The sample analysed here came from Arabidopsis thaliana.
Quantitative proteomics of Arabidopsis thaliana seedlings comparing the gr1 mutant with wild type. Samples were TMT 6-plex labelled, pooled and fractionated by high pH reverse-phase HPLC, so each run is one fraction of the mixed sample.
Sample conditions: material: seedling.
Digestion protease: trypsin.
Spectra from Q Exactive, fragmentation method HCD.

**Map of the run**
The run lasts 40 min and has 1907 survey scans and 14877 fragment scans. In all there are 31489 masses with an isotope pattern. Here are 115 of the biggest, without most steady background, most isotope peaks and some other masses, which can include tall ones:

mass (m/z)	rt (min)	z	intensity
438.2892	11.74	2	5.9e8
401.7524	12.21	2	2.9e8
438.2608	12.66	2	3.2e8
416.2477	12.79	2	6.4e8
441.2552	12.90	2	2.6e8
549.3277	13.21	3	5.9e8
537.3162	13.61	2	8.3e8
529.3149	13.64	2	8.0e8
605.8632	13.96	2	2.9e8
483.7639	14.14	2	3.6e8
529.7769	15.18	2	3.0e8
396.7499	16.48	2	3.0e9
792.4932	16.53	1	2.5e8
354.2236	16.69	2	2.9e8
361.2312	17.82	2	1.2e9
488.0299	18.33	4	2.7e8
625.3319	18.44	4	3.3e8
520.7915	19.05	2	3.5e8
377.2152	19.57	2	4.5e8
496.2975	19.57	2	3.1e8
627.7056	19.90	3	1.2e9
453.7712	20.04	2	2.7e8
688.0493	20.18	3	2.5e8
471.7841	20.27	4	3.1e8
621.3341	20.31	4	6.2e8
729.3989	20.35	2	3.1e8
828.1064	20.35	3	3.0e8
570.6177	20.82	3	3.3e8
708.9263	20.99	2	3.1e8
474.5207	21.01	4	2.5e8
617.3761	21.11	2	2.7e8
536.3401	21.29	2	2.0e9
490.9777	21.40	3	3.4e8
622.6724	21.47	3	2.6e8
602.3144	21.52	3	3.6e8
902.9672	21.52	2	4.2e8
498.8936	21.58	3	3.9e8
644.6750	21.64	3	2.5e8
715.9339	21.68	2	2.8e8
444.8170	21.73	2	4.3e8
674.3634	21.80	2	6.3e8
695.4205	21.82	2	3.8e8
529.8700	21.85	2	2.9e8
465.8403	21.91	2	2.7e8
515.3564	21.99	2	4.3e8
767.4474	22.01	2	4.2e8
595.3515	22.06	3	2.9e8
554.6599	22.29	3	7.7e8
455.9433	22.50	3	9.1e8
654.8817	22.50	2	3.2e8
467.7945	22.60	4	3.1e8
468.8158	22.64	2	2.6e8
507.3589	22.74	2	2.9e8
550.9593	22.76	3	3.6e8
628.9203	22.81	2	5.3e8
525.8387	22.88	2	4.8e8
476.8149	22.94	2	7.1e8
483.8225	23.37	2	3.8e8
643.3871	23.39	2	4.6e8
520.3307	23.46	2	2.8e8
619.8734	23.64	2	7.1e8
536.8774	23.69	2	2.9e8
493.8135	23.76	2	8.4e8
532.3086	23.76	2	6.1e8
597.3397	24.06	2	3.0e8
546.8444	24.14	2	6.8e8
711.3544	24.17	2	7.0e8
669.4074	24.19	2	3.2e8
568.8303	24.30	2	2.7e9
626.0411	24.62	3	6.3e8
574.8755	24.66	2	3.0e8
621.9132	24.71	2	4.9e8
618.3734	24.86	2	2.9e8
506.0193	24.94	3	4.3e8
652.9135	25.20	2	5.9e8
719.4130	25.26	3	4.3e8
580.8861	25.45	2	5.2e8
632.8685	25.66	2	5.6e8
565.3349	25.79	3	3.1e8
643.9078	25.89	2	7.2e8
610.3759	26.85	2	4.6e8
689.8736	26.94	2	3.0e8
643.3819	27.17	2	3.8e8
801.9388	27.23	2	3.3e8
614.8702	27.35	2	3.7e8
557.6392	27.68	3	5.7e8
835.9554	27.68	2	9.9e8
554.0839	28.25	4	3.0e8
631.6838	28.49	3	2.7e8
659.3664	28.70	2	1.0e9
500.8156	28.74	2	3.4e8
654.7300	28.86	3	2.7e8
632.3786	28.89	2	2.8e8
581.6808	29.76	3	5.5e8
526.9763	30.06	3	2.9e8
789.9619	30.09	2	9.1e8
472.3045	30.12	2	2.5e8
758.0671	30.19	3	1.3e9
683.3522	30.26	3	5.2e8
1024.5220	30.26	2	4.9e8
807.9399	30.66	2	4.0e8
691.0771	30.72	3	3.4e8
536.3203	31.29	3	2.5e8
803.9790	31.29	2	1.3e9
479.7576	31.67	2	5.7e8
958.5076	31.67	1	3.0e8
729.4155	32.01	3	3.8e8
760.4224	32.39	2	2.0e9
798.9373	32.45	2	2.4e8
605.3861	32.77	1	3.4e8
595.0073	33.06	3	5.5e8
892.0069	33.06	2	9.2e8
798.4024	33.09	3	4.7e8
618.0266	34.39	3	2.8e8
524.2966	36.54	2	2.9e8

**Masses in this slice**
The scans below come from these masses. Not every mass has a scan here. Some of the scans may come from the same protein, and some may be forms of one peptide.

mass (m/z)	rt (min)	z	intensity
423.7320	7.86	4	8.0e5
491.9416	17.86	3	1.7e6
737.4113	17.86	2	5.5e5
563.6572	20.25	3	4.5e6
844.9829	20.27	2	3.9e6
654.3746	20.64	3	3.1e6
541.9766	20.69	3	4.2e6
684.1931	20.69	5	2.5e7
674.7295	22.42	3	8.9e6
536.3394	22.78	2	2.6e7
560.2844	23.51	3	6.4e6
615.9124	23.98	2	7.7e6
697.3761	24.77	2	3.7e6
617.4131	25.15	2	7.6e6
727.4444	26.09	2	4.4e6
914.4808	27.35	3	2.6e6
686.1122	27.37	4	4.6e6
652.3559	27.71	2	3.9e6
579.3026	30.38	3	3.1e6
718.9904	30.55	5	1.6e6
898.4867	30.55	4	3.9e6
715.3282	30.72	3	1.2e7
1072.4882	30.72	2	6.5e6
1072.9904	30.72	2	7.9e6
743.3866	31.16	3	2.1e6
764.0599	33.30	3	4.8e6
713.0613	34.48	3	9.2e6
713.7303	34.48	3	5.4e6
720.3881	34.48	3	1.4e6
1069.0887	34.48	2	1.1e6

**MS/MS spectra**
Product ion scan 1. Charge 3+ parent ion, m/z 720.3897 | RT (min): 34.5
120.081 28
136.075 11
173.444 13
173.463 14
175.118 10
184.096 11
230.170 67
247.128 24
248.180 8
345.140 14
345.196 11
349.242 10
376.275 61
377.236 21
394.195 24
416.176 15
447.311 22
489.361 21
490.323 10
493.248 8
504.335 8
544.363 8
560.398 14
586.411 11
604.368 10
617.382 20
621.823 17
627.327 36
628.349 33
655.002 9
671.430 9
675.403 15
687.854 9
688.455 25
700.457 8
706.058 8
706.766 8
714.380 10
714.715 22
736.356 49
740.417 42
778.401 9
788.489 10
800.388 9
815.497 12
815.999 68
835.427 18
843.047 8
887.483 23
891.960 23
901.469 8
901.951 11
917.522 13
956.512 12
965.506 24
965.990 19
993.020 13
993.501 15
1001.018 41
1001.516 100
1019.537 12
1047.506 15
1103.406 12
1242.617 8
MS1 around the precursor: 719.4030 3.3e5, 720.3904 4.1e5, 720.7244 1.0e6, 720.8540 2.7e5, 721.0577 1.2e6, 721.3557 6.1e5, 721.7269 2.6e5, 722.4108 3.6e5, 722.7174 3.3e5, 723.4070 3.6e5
Match: (tmt)-FLNALETMGGADQLAK(tmt), carrying a sodium ion in place of a proton (+21.982 Da) at an undetermined site, probability 0.90
Fragment assignments: [(376.275, "y1"), (447.311, "y2"), (560.398, "y3"), (688.455, "y4"), (1242.617, "y10"), (621.823, "y10++"), (778.401, "y13++"), (835.427, "y14++"), (891.960, "y15++"), (377.236, "b1"), (490.323, "b2"), (604.368, "b3"), (675.403, "b4"), (788.489, "b5"), (917.522, "b6"), (671.430, "y4-NH3"), (993.501, "y8-NH3"), (349.242, "a1"), (714.380, "p-H2O+++"), (714.715, "p-NH3+++"), (120.081, "imm F"), (230.170, "cleaved tag")]

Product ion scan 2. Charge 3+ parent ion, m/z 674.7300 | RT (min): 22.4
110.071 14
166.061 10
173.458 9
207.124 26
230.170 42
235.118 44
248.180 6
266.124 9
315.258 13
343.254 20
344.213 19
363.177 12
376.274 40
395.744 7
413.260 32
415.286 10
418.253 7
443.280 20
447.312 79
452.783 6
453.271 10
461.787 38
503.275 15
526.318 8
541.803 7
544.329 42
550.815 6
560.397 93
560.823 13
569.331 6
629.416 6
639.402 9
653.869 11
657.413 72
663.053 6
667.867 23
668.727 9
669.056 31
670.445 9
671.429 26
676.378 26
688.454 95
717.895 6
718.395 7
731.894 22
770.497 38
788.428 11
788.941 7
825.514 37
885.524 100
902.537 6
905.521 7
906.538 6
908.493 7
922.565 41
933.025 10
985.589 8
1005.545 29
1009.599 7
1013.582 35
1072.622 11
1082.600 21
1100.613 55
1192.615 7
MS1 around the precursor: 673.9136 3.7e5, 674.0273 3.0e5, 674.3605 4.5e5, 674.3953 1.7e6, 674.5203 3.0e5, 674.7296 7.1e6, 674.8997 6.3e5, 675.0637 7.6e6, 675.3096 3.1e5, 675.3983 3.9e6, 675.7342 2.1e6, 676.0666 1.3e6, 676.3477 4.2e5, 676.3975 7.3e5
Match: (tmt)-NVTILDQSPHQLAK(tmt), probability 0.99
Fragment assignments: [(376.274, "y1"), (447.312, "y2"), (560.397, "y3"), (688.454, "y4"), (825.514, "y5"), (413.260, "y5++"), (922.565, "y6"), (461.787, "y6++"), (1009.599, "y7"), (569.331, "y8++"), (344.213, "b1"), (443.280, "b2"), (544.329, "b3"), (657.413, "b4"), (770.497, "b5"), (885.524, "b6"), (1013.582, "b7"), (1100.613, "b8"), (667.867, "b10++"), (731.894, "b11++"), (670.445, "y4-H2O"), (671.429, "y4-NH3"), (453.271, "y6-NH3++"), (560.823, "y8-NH3++"), (526.318, "b3-H2O"), (639.402, "b4-H2O"), (1082.600, "b8-H2O"), (415.286, "a2"), (629.416, "a4"), (985.589, "a7"), (1072.622, "a8"), (668.727, "p-H2O+++"), (669.056, "p-NH3+++"), (207.124, "internal-PH-CO"), (235.118, "internal-PH"), (266.124, "internal-HQ"), (363.177, "internal-PHQ"), (110.071, "imm H"), (230.170, "cleaved tag")]

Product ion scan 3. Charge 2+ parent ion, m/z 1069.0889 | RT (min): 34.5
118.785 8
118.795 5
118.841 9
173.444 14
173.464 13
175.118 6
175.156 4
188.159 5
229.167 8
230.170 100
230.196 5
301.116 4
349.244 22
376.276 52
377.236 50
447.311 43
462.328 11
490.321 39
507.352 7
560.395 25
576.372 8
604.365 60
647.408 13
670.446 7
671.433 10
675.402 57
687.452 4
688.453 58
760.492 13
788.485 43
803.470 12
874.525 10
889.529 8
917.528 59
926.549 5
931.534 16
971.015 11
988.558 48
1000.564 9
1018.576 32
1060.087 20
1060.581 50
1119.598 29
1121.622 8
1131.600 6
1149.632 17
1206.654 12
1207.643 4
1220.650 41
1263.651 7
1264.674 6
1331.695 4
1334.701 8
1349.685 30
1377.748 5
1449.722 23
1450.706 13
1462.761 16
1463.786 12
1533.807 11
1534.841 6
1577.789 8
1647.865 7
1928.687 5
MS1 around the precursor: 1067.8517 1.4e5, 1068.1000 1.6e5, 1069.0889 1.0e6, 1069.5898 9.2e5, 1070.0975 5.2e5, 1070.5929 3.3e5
Against scan 1, this peptide measures about 21.98 Da lighter. Shared peaks include that scan's b3, b4, b5, b6, y1, y2, y3 and y4. Shifted by that mass: that scan's y10 to 1220.650.
Match: (tmt)-FLNALETMGGADQLAK(tmt), probability 0.99
Fragment assignments: [(376.276, "y1"), (447.311, "y2"), (560.395, "y3"), (688.453, "y4"), (803.470, "y5"), (874.525, "y6"), (931.534, "y7"), (988.558, "y8"), (1119.598, "y9"), (1220.650, "y10"), (1349.685, "y11"), (1462.761, "y12"), (1533.807, "y13"), (1647.865, "y14"), (377.236, "b1"), (490.321, "b2"), (604.365, "b3"), (675.402, "b4"), (788.485, "b5"), (917.528, "b6"), (1018.576, "b7"), (1263.651, "b10"), (1334.701, "b11"), (1449.722, "b12"), (1577.789, "b13"), (670.446, "y4-H2O"), (671.433, "y4-NH3"), (1331.695, "y11-H2O"), (1000.564, "b7-H2O"), (1131.600, "b8-H2O"), (349.244, "a1"), (462.328, "a2"), (576.372, "a3"), (647.408, "a4"), (760.492, "a5"), (889.529, "a6"), (1060.087, "p-H2O++"), (1060.581, "p-NH3++"), (301.116, "internal-GGAD"), (230.170, "cleaved tag")]

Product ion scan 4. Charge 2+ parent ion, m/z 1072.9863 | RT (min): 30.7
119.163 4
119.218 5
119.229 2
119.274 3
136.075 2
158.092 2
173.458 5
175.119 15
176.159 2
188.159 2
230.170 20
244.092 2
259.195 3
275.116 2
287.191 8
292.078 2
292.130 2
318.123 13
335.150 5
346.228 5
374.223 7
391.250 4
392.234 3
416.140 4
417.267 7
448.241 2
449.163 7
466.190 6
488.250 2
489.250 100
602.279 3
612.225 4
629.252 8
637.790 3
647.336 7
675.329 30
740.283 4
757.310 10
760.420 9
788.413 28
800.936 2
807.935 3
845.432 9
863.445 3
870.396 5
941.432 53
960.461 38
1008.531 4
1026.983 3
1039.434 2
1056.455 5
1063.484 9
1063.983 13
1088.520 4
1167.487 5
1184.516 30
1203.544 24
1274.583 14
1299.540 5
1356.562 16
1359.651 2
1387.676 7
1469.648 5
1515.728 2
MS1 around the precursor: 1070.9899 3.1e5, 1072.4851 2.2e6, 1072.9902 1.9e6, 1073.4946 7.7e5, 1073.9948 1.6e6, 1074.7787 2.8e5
Match: (tmt)-GSDWLGDQDAIQYMC(cam)R at M+1, probability 0.99
Fragment assignments: [(175.119, "y1"), (335.150, "y2"), (466.190, "y3"), (629.252, "y4"), (757.310, "y5"), (870.396, "y6"), (941.432, "y7"), (1056.455, "y8"), (1184.516, "y9"), (1299.540, "y10"), (1356.562, "y11"), (1469.648, "y12"), (287.191, "b1"), (374.223, "b2"), (489.250, "b3"), (675.329, "b4"), (788.413, "b5"), (845.432, "b6"), (960.461, "b7"), (1088.520, "b8"), (1203.544, "b9"), (1274.583, "b10"), (1387.676, "b11"), (1515.728, "b12"), (158.092, "y1-NH3"), (318.123, "y2-NH3"), (449.163, "y3-NH3"), (612.225, "y4-NH3"), (740.283, "y5-NH3"), (1039.434, "y8-NH3"), (1167.487, "y9-NH3"), (259.195, "a1"), (346.228, "a2"), (647.336, "a4"), (760.420, "a5"), (1063.484, "p-H2O++"), (1063.983, "p-NH3++"), (244.092, "internal-DQ"), (292.078, "internal-MC(cam)"), (292.130, "internal-QY"), (416.140, "internal-GDQD"), (136.075, "imm Y"), (230.170, "cleaved tag")]

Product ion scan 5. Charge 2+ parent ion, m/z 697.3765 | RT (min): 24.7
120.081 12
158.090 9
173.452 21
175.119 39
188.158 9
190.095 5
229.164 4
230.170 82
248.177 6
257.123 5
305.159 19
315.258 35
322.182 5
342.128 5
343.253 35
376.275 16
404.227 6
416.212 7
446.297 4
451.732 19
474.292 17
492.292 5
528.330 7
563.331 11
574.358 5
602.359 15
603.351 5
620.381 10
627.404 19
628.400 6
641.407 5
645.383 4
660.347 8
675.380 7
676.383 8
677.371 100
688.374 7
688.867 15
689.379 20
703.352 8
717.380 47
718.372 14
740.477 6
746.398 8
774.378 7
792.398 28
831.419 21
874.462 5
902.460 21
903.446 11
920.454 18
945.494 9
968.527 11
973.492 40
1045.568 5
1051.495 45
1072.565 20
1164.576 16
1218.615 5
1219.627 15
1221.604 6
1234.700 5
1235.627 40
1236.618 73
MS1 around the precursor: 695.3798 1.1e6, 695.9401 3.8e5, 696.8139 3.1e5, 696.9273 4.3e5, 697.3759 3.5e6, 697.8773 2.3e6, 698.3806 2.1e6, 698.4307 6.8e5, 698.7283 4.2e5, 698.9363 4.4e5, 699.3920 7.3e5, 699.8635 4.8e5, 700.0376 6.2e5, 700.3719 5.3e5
Match: (tmt)-IMQN(deam)NAAVFR, probability 0.99
Fragment assignments: [(175.119, "y1"), (322.182, "y2"), (492.292, "y4"), (563.331, "y5"), (677.371, "y6"), (792.398, "y7"), (920.454, "y8"), (1051.495, "y9"), (343.253, "b1"), (474.292, "b2"), (602.359, "b3"), (717.380, "b4"), (831.419, "b5"), (902.460, "b6"), (973.492, "b7"), (1072.565, "b8"), (1219.627, "b9"), (158.090, "y1-NH3"), (305.159, "y2-NH3"), (404.227, "y3-NH3"), (660.347, "y6-NH3"), (315.258, "a1"), (446.297, "a2"), (574.358, "a3"), (689.379, "a4"), (874.462, "a6"), (945.494, "a7"), (688.374, "p-H2O++"), (688.867, "p-NH3++"), (257.123, "internal-NAA"), (120.081, "imm F"), (230.170, "cleaved tag")]

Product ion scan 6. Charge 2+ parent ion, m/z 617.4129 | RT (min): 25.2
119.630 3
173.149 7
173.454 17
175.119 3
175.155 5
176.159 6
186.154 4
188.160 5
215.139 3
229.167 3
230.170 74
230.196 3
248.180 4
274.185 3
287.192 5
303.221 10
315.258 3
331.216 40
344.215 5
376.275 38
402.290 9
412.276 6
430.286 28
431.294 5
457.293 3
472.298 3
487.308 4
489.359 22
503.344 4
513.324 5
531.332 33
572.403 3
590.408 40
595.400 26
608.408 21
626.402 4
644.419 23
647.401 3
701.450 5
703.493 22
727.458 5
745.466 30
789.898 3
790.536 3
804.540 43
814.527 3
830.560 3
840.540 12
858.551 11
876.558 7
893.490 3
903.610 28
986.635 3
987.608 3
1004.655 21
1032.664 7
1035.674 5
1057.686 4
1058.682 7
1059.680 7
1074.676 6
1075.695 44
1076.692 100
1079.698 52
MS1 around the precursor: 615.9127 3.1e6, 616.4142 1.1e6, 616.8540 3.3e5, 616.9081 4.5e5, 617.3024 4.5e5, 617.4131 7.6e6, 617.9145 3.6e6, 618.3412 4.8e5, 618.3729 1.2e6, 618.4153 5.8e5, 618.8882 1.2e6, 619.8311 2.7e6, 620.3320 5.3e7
Match: (tmt)-TVTLTLK(tmt), probability 0.99
Fragment assignments: [(376.275, "y1"), (489.359, "y2"), (590.408, "y3"), (703.493, "y4"), (804.540, "y5"), (903.610, "y6"), (331.216, "b1"), (430.286, "b2"), (531.332, "b3"), (644.419, "b4"), (745.466, "b5"), (858.551, "b6"), (572.403, "y3-H2O"), (412.276, "b2-H2O"), (513.324, "b3-H2O"), (626.402, "b4-H2O"), (727.458, "b5-H2O"), (840.540, "b6-H2O"), (303.221, "a1"), (402.290, "a2"), (503.344, "a3"), (830.560, "a6"), (608.408, "p-H2O++"), (215.139, "internal-TL"), (230.170, "cleaved tag")]

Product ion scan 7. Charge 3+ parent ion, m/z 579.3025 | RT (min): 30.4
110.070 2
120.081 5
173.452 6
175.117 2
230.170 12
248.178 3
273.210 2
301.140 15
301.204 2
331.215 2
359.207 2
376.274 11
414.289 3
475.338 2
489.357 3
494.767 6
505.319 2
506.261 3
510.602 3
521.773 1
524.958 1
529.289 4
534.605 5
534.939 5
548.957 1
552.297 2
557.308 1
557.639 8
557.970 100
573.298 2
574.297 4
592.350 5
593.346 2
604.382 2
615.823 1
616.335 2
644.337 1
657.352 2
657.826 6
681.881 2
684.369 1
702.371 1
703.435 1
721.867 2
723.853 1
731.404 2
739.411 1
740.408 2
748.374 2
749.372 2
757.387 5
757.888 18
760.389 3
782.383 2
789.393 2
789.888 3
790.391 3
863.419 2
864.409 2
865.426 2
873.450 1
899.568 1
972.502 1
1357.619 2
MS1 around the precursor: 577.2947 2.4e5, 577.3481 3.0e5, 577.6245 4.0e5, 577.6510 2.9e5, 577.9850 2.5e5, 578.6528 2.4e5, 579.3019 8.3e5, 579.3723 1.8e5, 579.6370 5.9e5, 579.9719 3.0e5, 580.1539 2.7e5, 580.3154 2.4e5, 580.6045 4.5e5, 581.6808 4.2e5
Match: unidentified

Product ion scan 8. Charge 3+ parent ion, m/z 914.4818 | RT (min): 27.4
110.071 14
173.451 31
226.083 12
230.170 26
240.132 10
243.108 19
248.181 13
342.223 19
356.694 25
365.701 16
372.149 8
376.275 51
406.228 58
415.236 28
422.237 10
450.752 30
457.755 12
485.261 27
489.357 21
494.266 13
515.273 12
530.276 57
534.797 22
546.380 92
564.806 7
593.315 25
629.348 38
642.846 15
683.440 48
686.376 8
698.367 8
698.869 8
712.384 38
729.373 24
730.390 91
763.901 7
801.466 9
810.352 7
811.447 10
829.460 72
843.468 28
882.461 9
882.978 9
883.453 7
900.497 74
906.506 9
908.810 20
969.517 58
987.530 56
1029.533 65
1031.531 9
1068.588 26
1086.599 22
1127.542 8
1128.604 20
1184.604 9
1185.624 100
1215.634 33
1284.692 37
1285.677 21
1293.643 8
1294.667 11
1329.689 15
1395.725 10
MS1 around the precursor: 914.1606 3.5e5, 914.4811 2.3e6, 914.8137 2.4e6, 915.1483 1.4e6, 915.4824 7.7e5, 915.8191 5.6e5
Match: (tmt)-GGADVTVASVENQVGVDAC(cam)HGIK(tmt), probability 0.99
Fragment assignments: [(376.275, "y1"), (489.357, "y2"), (546.380, "y3"), (683.440, "y4"), (342.223, "y4++"), (843.468, "y5"), (422.237, "y5++"), (457.755, "y6++"), (1029.533, "y7"), (515.273, "y7++"), (1128.604, "y8"), (564.806, "y8++"), (1185.624, "y9"), (593.315, "y9++"), (1284.692, "y10"), (642.846, "y10++"), (763.901, "y12++"), (530.276, "b4"), (629.348, "b5"), (730.390, "b6"), (829.460, "b7"), (900.497, "b8"), (987.530, "b9"), (1086.599, "b10"), (1215.634, "b11"), (1329.689, "b12"), (1395.725, "y11-NH3"), (698.367, "y11-NH3++"), (712.384, "b6-H2O"), (811.447, "b7-H2O"), (969.517, "b9-H2O"), (1068.588, "b10-H2O"), (801.466, "a7"), (908.810, "p-NH3+++"), (243.108, "internal-NQ"), (372.149, "internal-ENQ"), (110.071, "imm H"), (230.170, "cleaved tag"), (698.869, "y11-NH3++ isotope")]

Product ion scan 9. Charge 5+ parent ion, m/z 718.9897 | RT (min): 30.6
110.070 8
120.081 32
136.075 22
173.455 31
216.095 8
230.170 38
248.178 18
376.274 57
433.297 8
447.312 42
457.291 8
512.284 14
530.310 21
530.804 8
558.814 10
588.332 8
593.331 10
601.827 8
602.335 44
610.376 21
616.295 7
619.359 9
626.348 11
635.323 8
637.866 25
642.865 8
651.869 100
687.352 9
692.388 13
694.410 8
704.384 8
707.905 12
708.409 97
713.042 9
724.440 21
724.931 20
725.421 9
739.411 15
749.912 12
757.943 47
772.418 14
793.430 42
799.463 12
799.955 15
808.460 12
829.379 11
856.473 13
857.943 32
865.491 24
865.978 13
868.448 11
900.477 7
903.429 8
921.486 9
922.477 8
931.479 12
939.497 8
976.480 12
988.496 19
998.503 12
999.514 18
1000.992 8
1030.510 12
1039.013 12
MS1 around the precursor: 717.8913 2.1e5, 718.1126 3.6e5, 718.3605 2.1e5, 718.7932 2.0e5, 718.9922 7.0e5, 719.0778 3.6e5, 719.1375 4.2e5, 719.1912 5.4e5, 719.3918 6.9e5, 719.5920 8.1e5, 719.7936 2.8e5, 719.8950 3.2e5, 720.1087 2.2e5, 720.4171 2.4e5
Match: (tmt)-DLK(tmt)EDGSVLVTNFESDK(tmt)SAEEYAK(tmt), probability 0.99
Fragment assignments: [(376.274, "y1"), (447.312, "y2"), (610.376, "y3"), (739.411, "y4"), (868.448, "y5"), (939.497, "y6"), (692.388, "y8++"), (749.912, "y9++"), (793.430, "y10++"), (857.943, "y11++"), (931.479, "y12++"), (988.496, "y13++"), (1039.013, "y14++"), (530.310, "b5++"), (558.814, "b6++"), (602.335, "b7++"), (651.869, "b8++"), (708.409, "b9++"), (757.943, "b10++"), (808.460, "b11++"), (865.491, "b12++"), (921.486, "y6-H2O"), (922.477, "y6-NH3"), (1030.510, "y14-NH3++"), (593.331, "b7-H2O++"), (642.865, "b8-H2O++"), (799.463, "b11-H2O++"), (799.955, "b11-NH3++"), (856.473, "b12-H2O++"), (216.095, "internal-TN"), (120.081, "imm F"), (136.075, "imm Y"), (230.170, "cleaved tag")]

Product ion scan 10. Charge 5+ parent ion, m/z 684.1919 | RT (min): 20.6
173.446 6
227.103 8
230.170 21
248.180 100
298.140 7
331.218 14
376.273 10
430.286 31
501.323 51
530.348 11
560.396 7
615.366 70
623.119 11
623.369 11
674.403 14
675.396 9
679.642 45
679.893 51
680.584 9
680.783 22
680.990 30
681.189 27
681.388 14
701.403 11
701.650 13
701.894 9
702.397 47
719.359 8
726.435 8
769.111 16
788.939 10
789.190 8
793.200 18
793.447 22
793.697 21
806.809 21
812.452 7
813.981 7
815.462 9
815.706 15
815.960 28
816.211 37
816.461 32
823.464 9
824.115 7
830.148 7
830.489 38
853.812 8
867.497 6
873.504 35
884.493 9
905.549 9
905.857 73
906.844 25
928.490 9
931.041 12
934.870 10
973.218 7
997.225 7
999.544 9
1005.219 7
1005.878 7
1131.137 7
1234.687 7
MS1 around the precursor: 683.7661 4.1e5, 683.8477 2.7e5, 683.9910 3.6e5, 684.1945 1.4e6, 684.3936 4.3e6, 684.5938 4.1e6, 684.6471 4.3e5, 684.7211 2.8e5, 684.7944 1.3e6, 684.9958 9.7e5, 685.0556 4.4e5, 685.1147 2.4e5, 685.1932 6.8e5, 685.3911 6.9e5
Match: no reliable match

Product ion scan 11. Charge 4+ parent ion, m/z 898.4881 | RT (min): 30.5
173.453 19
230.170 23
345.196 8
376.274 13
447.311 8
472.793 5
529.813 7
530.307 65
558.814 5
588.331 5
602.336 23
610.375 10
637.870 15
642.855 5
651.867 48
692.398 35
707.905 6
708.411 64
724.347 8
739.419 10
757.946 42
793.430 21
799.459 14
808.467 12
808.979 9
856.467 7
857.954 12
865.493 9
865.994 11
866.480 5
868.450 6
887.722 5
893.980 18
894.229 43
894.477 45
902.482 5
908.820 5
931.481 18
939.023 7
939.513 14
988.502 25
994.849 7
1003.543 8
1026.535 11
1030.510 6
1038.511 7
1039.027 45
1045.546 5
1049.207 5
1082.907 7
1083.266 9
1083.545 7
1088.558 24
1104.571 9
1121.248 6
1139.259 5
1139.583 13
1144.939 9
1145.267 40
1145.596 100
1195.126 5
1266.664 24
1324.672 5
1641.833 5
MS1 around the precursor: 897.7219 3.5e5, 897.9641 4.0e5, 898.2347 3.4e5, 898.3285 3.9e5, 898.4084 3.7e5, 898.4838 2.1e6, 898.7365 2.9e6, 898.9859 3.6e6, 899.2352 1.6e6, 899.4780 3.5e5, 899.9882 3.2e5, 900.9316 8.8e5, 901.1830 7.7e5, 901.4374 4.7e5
The same neutral mass as scan 9, at another charge and at about the same time. Recurring here: that scan's y4, y5, y8++, y10++, y11++, y12++, y13++ and y14++.
Match: (tmt)-DLK(tmt)EDGSVLVTNFESDK(tmt)SAEEYAK(tmt), probability 0.99
Fragment assignments: [(376.274, "y1"), (447.311, "y2"), (610.375, "y3"), (739.419, "y4"), (868.450, "y5"), (1026.535, "y7"), (692.398, "y8++"), (793.430, "y10++"), (857.954, "y11++"), (931.481, "y12++"), (988.502, "y13++"), (1039.027, "y14++"), (1088.558, "y15++"), (1266.664, "y19++"), (1082.907, "y23+++"), (345.196, "b1"), (472.793, "b4++"), (530.307, "b5++"), (558.814, "b6++"), (602.336, "b7++"), (651.867, "b8++"), (708.411, "b9++"), (757.946, "b10++"), (808.467, "b11++"), (865.493, "b12++"), (939.023, "b13++"), (1003.543, "b14++"), (1104.571, "b16++"), (1030.510, "y14-NH3++"), (642.855, "b8-H2O++"), (799.459, "b11-H2O++"), (893.980, "p-H2O++++"), (894.229, "p-NH3++++"), (230.170, "cleaved tag"), (865.994, "b12++ isotope"), (894.477, "p-NH3++++ isotope")]

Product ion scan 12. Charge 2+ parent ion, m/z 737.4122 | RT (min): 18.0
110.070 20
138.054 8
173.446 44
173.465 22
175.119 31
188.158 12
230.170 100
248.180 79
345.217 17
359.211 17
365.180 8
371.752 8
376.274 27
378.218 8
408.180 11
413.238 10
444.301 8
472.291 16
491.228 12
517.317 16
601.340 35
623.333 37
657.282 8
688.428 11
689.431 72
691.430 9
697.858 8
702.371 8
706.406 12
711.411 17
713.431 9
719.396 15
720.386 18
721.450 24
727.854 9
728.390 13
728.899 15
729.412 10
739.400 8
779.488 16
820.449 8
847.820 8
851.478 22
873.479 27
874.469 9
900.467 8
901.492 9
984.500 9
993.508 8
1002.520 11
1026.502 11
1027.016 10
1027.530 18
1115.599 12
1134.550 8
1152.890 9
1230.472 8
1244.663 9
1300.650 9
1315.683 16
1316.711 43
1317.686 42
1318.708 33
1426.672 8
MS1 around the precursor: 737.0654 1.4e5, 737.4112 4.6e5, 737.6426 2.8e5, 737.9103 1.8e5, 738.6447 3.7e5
Match: (tmt)-ELEHIC(cam)SK(tmt), probability 0.95
Fragment assignments: [(376.274, "y1"), (623.333, "y3"), (873.479, "y5"), (1002.520, "y6"), (1115.599, "y7"), (359.211, "b1"), (472.291, "b2"), (601.340, "b3"), (851.478, "b5"), (719.396, "y4-NH3"), (984.500, "y6-H2O"), (720.386, "b4-H2O"), (993.508, "b6-H2O"), (444.301, "a2"), (728.899, "p-NH3++"), (110.070, "imm H"), (230.170, "cleaved tag")]

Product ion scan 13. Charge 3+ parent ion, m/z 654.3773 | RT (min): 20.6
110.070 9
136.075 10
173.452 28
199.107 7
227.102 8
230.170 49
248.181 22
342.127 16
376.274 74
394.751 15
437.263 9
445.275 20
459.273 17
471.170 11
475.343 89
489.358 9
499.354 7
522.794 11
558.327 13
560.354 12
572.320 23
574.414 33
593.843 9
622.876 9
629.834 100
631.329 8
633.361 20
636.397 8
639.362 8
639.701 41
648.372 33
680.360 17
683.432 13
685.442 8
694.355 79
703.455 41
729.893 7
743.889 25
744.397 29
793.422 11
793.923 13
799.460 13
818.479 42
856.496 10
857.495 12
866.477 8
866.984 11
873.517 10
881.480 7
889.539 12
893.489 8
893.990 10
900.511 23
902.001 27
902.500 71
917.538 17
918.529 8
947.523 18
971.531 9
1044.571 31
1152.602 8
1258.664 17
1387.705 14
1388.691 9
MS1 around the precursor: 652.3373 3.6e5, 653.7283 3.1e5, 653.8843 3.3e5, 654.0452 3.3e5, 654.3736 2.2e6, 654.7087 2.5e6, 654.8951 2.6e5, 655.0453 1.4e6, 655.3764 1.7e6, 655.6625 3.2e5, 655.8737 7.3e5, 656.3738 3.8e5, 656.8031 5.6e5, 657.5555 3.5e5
Match: (tmt)-IRPGYTPEDEVVK(tmt), probability 0.99
Fragment assignments: [(376.274, "y1"), (475.343, "y2"), (574.414, "y3"), (703.455, "y4"), (818.479, "y5"), (947.523, "y6"), (1044.571, "y7"), (522.794, "y7++"), (499.354, "b2"), (917.538, "b6"), (459.273, "b6++"), (572.320, "b8++"), (1258.664, "b9"), (629.834, "b9++"), (1387.705, "b10"), (694.355, "b10++"), (743.889, "b11++"), (793.422, "b12++"), (685.442, "y4-H2O"), (636.397, "b4-NH3"), (799.460, "b5-NH3"), (900.511, "b6-NH3"), (889.539, "a6"), (648.372, "p-H2O+++"), (199.107, "internal-TP"), (227.102, "internal-PE"), (342.127, "internal-PED"), (471.170, "internal-PEDE"), (136.075, "imm Y"), (230.170, "cleaved tag"), (744.397, "b11++ isotope"), (793.923, "b12++ isotope")]

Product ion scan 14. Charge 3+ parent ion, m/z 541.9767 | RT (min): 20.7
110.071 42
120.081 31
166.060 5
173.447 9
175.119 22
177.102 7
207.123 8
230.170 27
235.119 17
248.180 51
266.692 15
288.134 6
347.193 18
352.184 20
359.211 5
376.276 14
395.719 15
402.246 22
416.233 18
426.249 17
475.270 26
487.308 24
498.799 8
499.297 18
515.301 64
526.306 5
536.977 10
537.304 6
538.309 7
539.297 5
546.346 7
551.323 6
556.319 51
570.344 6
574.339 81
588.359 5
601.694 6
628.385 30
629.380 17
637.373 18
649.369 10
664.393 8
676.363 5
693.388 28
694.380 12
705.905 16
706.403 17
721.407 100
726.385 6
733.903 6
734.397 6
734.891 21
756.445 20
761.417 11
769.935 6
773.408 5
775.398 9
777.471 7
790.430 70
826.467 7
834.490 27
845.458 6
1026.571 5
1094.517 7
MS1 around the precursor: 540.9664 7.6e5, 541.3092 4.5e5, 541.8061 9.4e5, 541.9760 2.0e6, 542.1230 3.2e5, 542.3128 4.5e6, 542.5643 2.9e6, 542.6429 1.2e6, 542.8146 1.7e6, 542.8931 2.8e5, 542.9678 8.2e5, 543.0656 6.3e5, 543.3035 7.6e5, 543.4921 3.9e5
Match: (tmt)-SSAVFIPHGPGAVR, probability 0.99
Fragment assignments: [(175.119, "y1"), (402.246, "y4"), (499.297, "y5"), (556.319, "y6"), (347.193, "y7++"), (790.430, "y8"), (395.719, "y8++"), (475.270, "b3"), (574.339, "b4"), (721.407, "b5"), (834.490, "b6"), (539.297, "y6-NH3"), (773.408, "y8-NH3"), (546.346, "a4"), (207.123, "internal-PH-CO"), (235.119, "internal-PH"), (110.071, "imm H"), (120.081, "imm F"), (230.170, "cleaved tag")]

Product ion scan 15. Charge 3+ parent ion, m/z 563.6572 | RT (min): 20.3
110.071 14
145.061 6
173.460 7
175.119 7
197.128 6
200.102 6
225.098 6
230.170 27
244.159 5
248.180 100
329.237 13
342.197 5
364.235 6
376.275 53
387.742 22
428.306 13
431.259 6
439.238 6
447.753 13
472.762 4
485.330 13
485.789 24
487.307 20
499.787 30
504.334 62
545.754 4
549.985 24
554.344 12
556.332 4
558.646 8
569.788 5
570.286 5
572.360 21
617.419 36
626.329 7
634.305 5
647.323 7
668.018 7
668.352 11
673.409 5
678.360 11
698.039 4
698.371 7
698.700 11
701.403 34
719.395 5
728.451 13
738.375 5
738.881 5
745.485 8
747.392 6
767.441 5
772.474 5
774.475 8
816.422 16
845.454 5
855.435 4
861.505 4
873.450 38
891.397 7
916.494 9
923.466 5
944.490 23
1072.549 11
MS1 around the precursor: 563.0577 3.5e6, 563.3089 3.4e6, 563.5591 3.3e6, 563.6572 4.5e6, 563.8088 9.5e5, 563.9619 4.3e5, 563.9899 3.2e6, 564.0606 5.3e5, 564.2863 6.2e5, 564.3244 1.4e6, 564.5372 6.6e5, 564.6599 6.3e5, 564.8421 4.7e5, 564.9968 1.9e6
Match: (tmt)-VVGSEN(deam)GAQLQK(tmt), probability 0.99
Fragment assignments: [(376.275, "y1"), (504.334, "y2"), (617.419, "y3"), (745.485, "y4"), (329.237, "b1"), (428.306, "b2"), (485.330, "b3"), (572.360, "b4"), (701.403, "b5"), (816.422, "b6"), (873.450, "b7"), (944.490, "b8"), (1072.549, "b9"), (487.307, "y2-NH3"), (244.159, "y2-NH3++"), (728.451, "y4-NH3"), (554.344, "b4-H2O"), (855.435, "b7-H2O"), (673.409, "a5"), (845.454, "a7"), (916.494, "a8"), (145.061, "internal-GS"), (200.102, "internal-AQ"), (230.170, "cleaved tag")]

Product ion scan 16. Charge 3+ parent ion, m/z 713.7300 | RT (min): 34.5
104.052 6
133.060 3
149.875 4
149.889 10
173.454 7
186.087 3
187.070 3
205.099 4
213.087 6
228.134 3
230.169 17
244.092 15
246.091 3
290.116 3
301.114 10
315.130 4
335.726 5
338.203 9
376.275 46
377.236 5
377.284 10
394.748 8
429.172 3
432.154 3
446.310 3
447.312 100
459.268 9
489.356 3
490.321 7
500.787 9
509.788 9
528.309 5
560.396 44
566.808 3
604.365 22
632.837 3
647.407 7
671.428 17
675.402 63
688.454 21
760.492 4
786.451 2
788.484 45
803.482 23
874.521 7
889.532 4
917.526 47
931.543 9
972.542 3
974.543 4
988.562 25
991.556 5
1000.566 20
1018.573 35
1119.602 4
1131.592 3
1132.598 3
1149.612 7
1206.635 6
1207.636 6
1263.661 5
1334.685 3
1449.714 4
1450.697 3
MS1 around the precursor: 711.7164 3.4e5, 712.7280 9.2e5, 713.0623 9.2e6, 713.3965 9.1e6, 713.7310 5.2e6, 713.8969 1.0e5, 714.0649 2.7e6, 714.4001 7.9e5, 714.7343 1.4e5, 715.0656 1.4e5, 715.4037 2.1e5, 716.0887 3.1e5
Match: (tmt)-FLNALETMGGADQLAK(tmt) at M+2, probability 0.99
Fragment assignments: [(376.275, "y1"), (447.312, "y2"), (560.396, "y3"), (688.454, "y4"), (803.482, "y5"), (874.521, "y6"), (931.543, "y7"), (988.562, "y8"), (1119.602, "y9"), (377.236, "b1"), (490.321, "b2"), (604.365, "b3"), (675.402, "b4"), (788.484, "b5"), (917.526, "b6"), (1018.573, "b7"), (1149.612, "b8"), (1206.635, "b9"), (1263.661, "b10"), (1334.685, "b11"), (1449.714, "b12"), (671.428, "y4-NH3"), (786.451, "y5-NH3"), (1000.566, "b7-H2O"), (1132.598, "b8-NH3"), (647.407, "a4"), (760.492, "a5"), (889.532, "a6"), (186.087, "internal-NA"), (187.070, "internal-AD"), (228.134, "internal-LN"), (244.092, "internal-DQ"), (246.091, "internal-MGG"), (290.116, "internal-TMG"), (301.114, "internal-GGAD"), (315.130, "internal-ADQ"), (104.052, "imm M"), (230.169, "cleaved tag"), (1207.636, "b9 isotope")]

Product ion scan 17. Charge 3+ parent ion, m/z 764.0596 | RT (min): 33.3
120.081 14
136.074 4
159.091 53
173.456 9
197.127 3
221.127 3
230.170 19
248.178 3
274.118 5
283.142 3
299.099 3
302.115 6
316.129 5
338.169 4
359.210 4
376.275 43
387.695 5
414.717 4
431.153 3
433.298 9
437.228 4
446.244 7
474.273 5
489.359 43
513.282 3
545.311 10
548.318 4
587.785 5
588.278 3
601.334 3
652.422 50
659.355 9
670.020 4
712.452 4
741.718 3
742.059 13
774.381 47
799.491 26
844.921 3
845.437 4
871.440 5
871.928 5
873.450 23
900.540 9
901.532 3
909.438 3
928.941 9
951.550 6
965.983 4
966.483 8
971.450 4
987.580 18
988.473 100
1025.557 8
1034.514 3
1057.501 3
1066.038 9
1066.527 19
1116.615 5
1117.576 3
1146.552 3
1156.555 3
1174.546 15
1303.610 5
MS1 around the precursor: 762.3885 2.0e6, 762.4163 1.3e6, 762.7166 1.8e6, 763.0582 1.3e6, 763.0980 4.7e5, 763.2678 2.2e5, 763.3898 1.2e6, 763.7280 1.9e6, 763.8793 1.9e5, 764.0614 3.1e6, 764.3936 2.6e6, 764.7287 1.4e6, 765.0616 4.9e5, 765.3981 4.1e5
Match: (tmt)-SEVNDVDWESTFYLK(tmt), probability 0.99
Fragment assignments: [(376.275, "y1"), (489.359, "y2"), (652.422, "y3"), (799.491, "y4"), (900.540, "y5"), (1116.615, "y7"), (446.244, "b2"), (545.311, "b3"), (659.355, "b4"), (774.381, "b5"), (873.450, "b6"), (988.473, "b7"), (1174.546, "b8"), (971.450, "b7-NH3"), (1156.555, "b8-H2O"), (274.118, "internal-DW-CO"), (302.115, "internal-DW"), (316.129, "internal-WE"), (431.153, "internal-DWE"), (120.081, "imm F"), (136.074, "imm Y"), (159.091, "imm W"), (230.170, "cleaved tag")]

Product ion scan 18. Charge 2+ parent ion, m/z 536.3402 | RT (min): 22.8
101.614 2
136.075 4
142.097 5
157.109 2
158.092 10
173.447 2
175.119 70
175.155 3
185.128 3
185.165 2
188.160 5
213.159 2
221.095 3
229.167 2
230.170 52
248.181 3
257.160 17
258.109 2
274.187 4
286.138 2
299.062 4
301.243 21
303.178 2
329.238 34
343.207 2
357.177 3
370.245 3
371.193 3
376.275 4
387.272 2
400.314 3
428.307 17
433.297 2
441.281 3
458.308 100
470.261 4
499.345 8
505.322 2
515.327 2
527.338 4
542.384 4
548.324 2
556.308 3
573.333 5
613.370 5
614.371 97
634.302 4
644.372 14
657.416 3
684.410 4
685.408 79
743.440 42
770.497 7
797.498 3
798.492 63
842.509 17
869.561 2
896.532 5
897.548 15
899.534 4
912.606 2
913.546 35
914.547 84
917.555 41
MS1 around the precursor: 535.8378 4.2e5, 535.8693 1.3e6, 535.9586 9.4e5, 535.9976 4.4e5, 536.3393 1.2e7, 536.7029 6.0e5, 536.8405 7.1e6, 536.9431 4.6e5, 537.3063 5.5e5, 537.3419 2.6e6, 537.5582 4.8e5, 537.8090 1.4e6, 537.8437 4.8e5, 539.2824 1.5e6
Match: (tmt)-VVADALVR, probability 0.99
Fragment assignments: [(175.119, "y1"), (274.187, "y2"), (387.272, "y3"), (458.308, "y4"), (573.333, "y5"), (644.372, "y6"), (743.440, "y7"), (329.238, "b1"), (428.307, "b2"), (499.345, "b3"), (614.371, "b4"), (685.408, "b5"), (798.492, "b6"), (157.109, "y1-H2O"), (158.092, "y1-NH3"), (257.160, "y2-NH3"), (370.245, "y3-NH3"), (441.281, "y4-NH3"), (556.308, "y5-NH3"), (301.243, "a1"), (400.314, "a2"), (657.416, "a5"), (770.497, "a6"), (527.338, "p-H2O++"), (185.128, "internal-AL"), (185.165, "internal-LV-CO"), (213.159, "internal-LV"), (258.109, "internal-ADA"), (286.138, "internal-VAD"), (357.177, "internal-VADA"), (371.193, "internal-ADAL"), (230.170, "cleaved tag")]

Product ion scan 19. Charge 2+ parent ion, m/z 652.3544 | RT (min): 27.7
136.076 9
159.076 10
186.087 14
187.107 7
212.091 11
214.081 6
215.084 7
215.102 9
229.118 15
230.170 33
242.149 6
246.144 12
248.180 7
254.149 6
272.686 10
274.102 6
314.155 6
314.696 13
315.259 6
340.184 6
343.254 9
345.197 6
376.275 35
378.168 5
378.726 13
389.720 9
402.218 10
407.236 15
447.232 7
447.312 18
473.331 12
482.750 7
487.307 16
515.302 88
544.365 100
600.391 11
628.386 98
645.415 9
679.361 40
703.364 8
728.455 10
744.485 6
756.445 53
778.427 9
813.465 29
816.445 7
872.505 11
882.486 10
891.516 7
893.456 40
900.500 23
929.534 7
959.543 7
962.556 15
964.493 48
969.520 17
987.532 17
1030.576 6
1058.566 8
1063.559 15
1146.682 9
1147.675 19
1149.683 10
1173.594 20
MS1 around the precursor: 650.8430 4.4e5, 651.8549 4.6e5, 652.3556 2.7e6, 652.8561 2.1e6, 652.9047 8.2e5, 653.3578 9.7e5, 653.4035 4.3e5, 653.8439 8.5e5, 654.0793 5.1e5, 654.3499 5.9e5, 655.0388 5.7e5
Match: (tmt)-DGLLQGSSANL, probability 0.99
Fragment assignments: [(246.144, "y2"), (345.197, "b1"), (402.218, "b2"), (515.302, "b3"), (628.386, "b4"), (756.445, "b5"), (813.465, "b6"), (900.500, "b7"), (987.532, "b8"), (1058.566, "b9"), (229.118, "y2-NH3"), (882.486, "b7-H2O"), (969.520, "b8-H2O"), (487.307, "a3"), (600.391, "a4"), (728.455, "a5"), (872.505, "a7"), (1030.576, "a9"), (230.170, "cleaved tag")]

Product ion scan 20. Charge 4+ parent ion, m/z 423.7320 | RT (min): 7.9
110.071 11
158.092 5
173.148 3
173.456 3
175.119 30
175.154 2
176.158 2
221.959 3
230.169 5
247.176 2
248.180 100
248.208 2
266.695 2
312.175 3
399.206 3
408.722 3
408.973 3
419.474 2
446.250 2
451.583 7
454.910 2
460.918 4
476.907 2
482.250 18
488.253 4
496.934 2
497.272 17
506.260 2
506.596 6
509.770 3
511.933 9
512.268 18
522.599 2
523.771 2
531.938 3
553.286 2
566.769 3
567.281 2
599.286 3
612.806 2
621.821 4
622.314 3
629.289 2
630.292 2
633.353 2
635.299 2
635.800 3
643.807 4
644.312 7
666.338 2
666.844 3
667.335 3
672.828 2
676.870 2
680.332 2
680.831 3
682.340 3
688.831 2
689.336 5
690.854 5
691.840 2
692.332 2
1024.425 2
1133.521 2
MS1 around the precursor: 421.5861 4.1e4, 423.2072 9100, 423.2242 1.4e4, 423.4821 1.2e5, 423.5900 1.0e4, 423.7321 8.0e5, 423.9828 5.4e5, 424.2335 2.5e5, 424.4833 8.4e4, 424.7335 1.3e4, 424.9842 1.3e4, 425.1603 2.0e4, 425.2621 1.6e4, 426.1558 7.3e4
Match: no confident match

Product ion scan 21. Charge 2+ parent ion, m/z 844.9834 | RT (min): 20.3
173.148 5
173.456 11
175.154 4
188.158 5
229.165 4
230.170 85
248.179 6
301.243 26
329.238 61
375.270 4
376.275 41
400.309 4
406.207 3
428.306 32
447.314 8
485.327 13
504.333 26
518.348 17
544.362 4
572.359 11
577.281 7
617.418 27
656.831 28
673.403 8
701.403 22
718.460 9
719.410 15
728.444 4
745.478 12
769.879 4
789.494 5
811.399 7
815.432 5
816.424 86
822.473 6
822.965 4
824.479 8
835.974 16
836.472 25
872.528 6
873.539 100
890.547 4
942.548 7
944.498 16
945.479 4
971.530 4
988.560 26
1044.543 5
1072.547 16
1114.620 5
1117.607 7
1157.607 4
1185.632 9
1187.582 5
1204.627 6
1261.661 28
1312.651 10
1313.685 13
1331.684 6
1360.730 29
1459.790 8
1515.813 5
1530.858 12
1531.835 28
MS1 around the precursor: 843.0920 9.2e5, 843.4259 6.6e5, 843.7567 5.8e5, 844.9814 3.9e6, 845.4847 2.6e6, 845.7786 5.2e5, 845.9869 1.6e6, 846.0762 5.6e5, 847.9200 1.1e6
Same neutral mass as scan 15, in a different charge state and at about the same time. The peaks in common include scan 15's b5, b6, b8, b9, y1, y2, y3 and y4.
Match: (tmt)-VVGSEN(deam)GAQLQK(tmt), probability 0.99
Fragment assignments: [(376.275, "y1"), (504.333, "y2"), (617.418, "y3"), (745.478, "y4"), (873.539, "y6"), (988.560, "y7"), (1117.607, "y8"), (1204.627, "y9"), (1261.661, "y10"), (1360.730, "y11"), (329.238, "b1"), (428.306, "b2"), (485.327, "b3"), (572.359, "b4"), (701.403, "b5"), (816.424, "b6"), (944.498, "b8"), (1072.547, "b9"), (1185.632, "b10"), (1313.685, "b11"), (728.444, "y4-NH3"), (971.530, "y7-NH3"), (301.243, "a1"), (400.309, "a2"), (544.362, "a4"), (673.403, "a5"), (835.974, "p-H2O++"), (836.472, "p-NH3++"), (230.170, "cleaved tag")]

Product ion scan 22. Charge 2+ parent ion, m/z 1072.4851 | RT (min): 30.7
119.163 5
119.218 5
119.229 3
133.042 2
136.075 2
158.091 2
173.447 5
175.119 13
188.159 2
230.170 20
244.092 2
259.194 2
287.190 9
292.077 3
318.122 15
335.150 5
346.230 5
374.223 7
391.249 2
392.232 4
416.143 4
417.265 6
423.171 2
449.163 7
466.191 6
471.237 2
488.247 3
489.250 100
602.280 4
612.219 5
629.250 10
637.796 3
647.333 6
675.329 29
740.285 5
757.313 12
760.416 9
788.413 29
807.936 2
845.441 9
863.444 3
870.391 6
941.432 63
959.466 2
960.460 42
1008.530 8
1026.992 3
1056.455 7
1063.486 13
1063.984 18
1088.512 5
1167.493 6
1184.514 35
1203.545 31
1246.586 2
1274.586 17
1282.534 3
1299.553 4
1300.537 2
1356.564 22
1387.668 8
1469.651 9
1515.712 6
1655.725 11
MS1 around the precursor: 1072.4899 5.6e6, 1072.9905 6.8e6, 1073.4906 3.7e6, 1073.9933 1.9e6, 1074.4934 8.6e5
Match: (tmt)-GSDWLGDQDAIQYMC(cam)R, probability 0.99
Fragment assignments: [(175.119, "y1"), (335.150, "y2"), (466.191, "y3"), (629.250, "y4"), (757.313, "y5"), (870.391, "y6"), (941.432, "y7"), (1056.455, "y8"), (1184.514, "y9"), (1299.553, "y10"), (1356.564, "y11"), (1469.651, "y12"), (1655.725, "y13"), (287.190, "b1"), (374.223, "b2"), (489.250, "b3"), (675.329, "b4"), (788.413, "b5"), (845.441, "b6"), (960.460, "b7"), (1088.512, "b8"), (1203.545, "b9"), (1274.586, "b10"), (1387.668, "b11"), (1515.712, "b12"), (158.091, "y1-NH3"), (318.122, "y2-NH3"), (449.163, "y3-NH3"), (612.219, "y4-NH3"), (740.285, "y5-NH3"), (1167.493, "y9-NH3"), (471.237, "b3-H2O"), (259.194, "a1"), (346.230, "a2"), (647.333, "a4"), (760.416, "a5"), (1246.586, "a10"), (1063.486, "p-H2O++"), (1063.984, "p-NH3++"), (244.092, "internal-DQ"), (292.077, "internal-MC(cam)"), (416.143, "internal-GDQD"), (423.171, "internal-QYM"), (133.042, "imm C(cam)"), (136.075, "imm Y"), (230.170, "cleaved tag")]

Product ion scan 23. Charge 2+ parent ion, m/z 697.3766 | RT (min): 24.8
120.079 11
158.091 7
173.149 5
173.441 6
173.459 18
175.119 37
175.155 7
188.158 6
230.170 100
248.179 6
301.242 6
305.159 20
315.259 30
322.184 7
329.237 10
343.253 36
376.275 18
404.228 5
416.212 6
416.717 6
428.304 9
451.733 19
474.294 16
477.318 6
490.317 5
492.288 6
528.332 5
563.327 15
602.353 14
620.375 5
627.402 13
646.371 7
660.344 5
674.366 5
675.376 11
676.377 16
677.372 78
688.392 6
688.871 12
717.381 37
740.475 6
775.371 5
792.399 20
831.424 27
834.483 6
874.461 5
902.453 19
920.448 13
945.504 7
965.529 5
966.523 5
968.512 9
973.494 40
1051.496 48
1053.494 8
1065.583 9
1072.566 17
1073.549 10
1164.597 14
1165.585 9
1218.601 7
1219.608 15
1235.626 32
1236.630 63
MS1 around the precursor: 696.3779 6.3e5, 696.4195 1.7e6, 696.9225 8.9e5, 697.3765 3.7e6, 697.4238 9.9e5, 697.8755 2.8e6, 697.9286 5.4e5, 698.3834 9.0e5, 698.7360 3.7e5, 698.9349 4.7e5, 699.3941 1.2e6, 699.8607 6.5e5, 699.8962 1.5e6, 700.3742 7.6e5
Same precursor as scan 5 and at about the same time. Shared peaks include that scan's y1, y2, y4, y5, y6, y7, y8 and y9.
Match: (tmt)-IMQN(deam)NAAVFR, probability 0.99
Fragment assignments: [(175.119, "y1"), (322.184, "y2"), (492.288, "y4"), (563.327, "y5"), (677.372, "y6"), (792.399, "y7"), (920.448, "y8"), (1051.496, "y9"), (343.253, "b1"), (474.294, "b2"), (602.353, "b3"), (717.381, "b4"), (831.424, "b5"), (902.453, "b6"), (973.494, "b7"), (1072.566, "b8"), (158.091, "y1-NH3"), (305.159, "y2-NH3"), (404.228, "y3-NH3"), (660.344, "y6-NH3"), (775.371, "y7-NH3"), (315.259, "a1"), (874.461, "a6"), (945.504, "a7"), (688.871, "p-NH3++"), (120.079, "imm F"), (230.170, "cleaved tag")]

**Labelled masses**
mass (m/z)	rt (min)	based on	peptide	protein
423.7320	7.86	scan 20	unlabelled	-
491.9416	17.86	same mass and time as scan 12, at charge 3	(tmt)-ELEHIC(cam)SK(tmt)	GWD3
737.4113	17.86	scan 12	(tmt)-ELEHIC(cam)SK(tmt)	GWD3
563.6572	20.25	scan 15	(tmt)-VVGSEN(deam)GAQLQK(tmt)	GWD3
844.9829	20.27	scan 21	(tmt)-VVGSEN(deam)GAQLQK(tmt)	GWD3
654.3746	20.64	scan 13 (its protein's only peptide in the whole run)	(tmt)-IRPGYTPEDEVVK(tmt)	PYM (rests on one peptide)
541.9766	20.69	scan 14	(tmt)-SSAVFIPHGPGAVR	HIR1
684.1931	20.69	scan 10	unlabelled	-
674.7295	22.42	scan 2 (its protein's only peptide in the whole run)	(tmt)-NVTILDQSPHQLAK(tmt)	VTE3 (rests on one peptide)
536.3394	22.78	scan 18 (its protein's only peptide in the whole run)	(tmt)-VVADALVR	RNJ (rests on one peptide)
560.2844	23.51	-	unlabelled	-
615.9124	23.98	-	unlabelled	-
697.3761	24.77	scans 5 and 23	(tmt)-IMQN(deam)NAAVFR	SDH1-1
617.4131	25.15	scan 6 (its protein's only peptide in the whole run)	(tmt)-TVTLTLK(tmt)	DSP4 (rests on one peptide)
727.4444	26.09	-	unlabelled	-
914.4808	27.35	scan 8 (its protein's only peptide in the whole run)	(tmt)-GGADVTVASVENQVGVDAC(cam)HGIK(tmt)	DJ1B (rests on one peptide)
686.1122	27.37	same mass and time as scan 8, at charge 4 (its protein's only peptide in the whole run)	(tmt)-GGADVTVASVENQVGVDAC(cam)HGIK(tmt)	DJ1B (rests on one peptide)
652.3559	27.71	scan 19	(tmt)-DGLLQGSSANL	HIR1
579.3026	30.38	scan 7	unlabelled	-
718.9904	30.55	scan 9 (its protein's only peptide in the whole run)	(tmt)-DLK(tmt)EDGSVLVTNFESDK(tmt)SAEEYAK(tmt)	HISN3 (rests on one peptide)
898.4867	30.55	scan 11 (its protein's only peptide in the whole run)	(tmt)-DLK(tmt)EDGSVLVTNFESDK(tmt)SAEEYAK(tmt)	HISN3 (rests on one peptide)
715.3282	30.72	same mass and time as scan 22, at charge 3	(tmt)-GSDWLGDQDAIQYMC(cam)R	SDH1-1 (or a close relative)
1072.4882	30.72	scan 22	(tmt)-GSDWLGDQDAIQYMC(cam)R	SDH1-1 (or a close relative)
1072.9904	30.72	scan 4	(tmt)-GSDWLGDQDAIQYMC(cam)R at M+1	SDH1-1 (or a close relative)
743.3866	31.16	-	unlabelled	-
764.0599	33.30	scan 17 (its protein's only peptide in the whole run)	(tmt)-SEVNDVDWESTFYLK(tmt)	ACO4 (rests on one peptide)
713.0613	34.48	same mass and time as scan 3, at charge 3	(tmt)-FLNALETMGGADQLAK(tmt)	GWD3
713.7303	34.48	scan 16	(tmt)-FLNALETMGGADQLAK(tmt) at M+2	GWD3
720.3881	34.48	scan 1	(tmt)-FLNALETMGGADQLAK(tmt) with a sodium ion in place of a proton (+21.982 Da); the site is not settled	GWD3
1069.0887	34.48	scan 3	(tmt)-FLNALETMGGADQLAK(tmt)	GWD3

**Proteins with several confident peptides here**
- Scans 1, 3, 12, 15, 16 and 21: 3 peptides of Phosphoglucan, water dikinase, chloroplastic (GWD3, Q6ZY51). These scans cover residues 200-211, 325-332 and 537-552 of its 1196 residues.
- Scans 4, 5, 22 and 23: 2 peptides of Succinate dehydrogenase [ubiquinone] flavoprotein subunit 1, mitochondrial (SDH1-1, O82663). These scans cover residues 117-132 and 508-517 of its 634 residues. 1 of the peptides could also come from a close relative.
- Scans 14 and 19: 2 peptides of Hypersensitive-induced response protein 1 (HIR1, Q9FM19). These scans cover residues 255-268 and 276-286 of its 286 residues.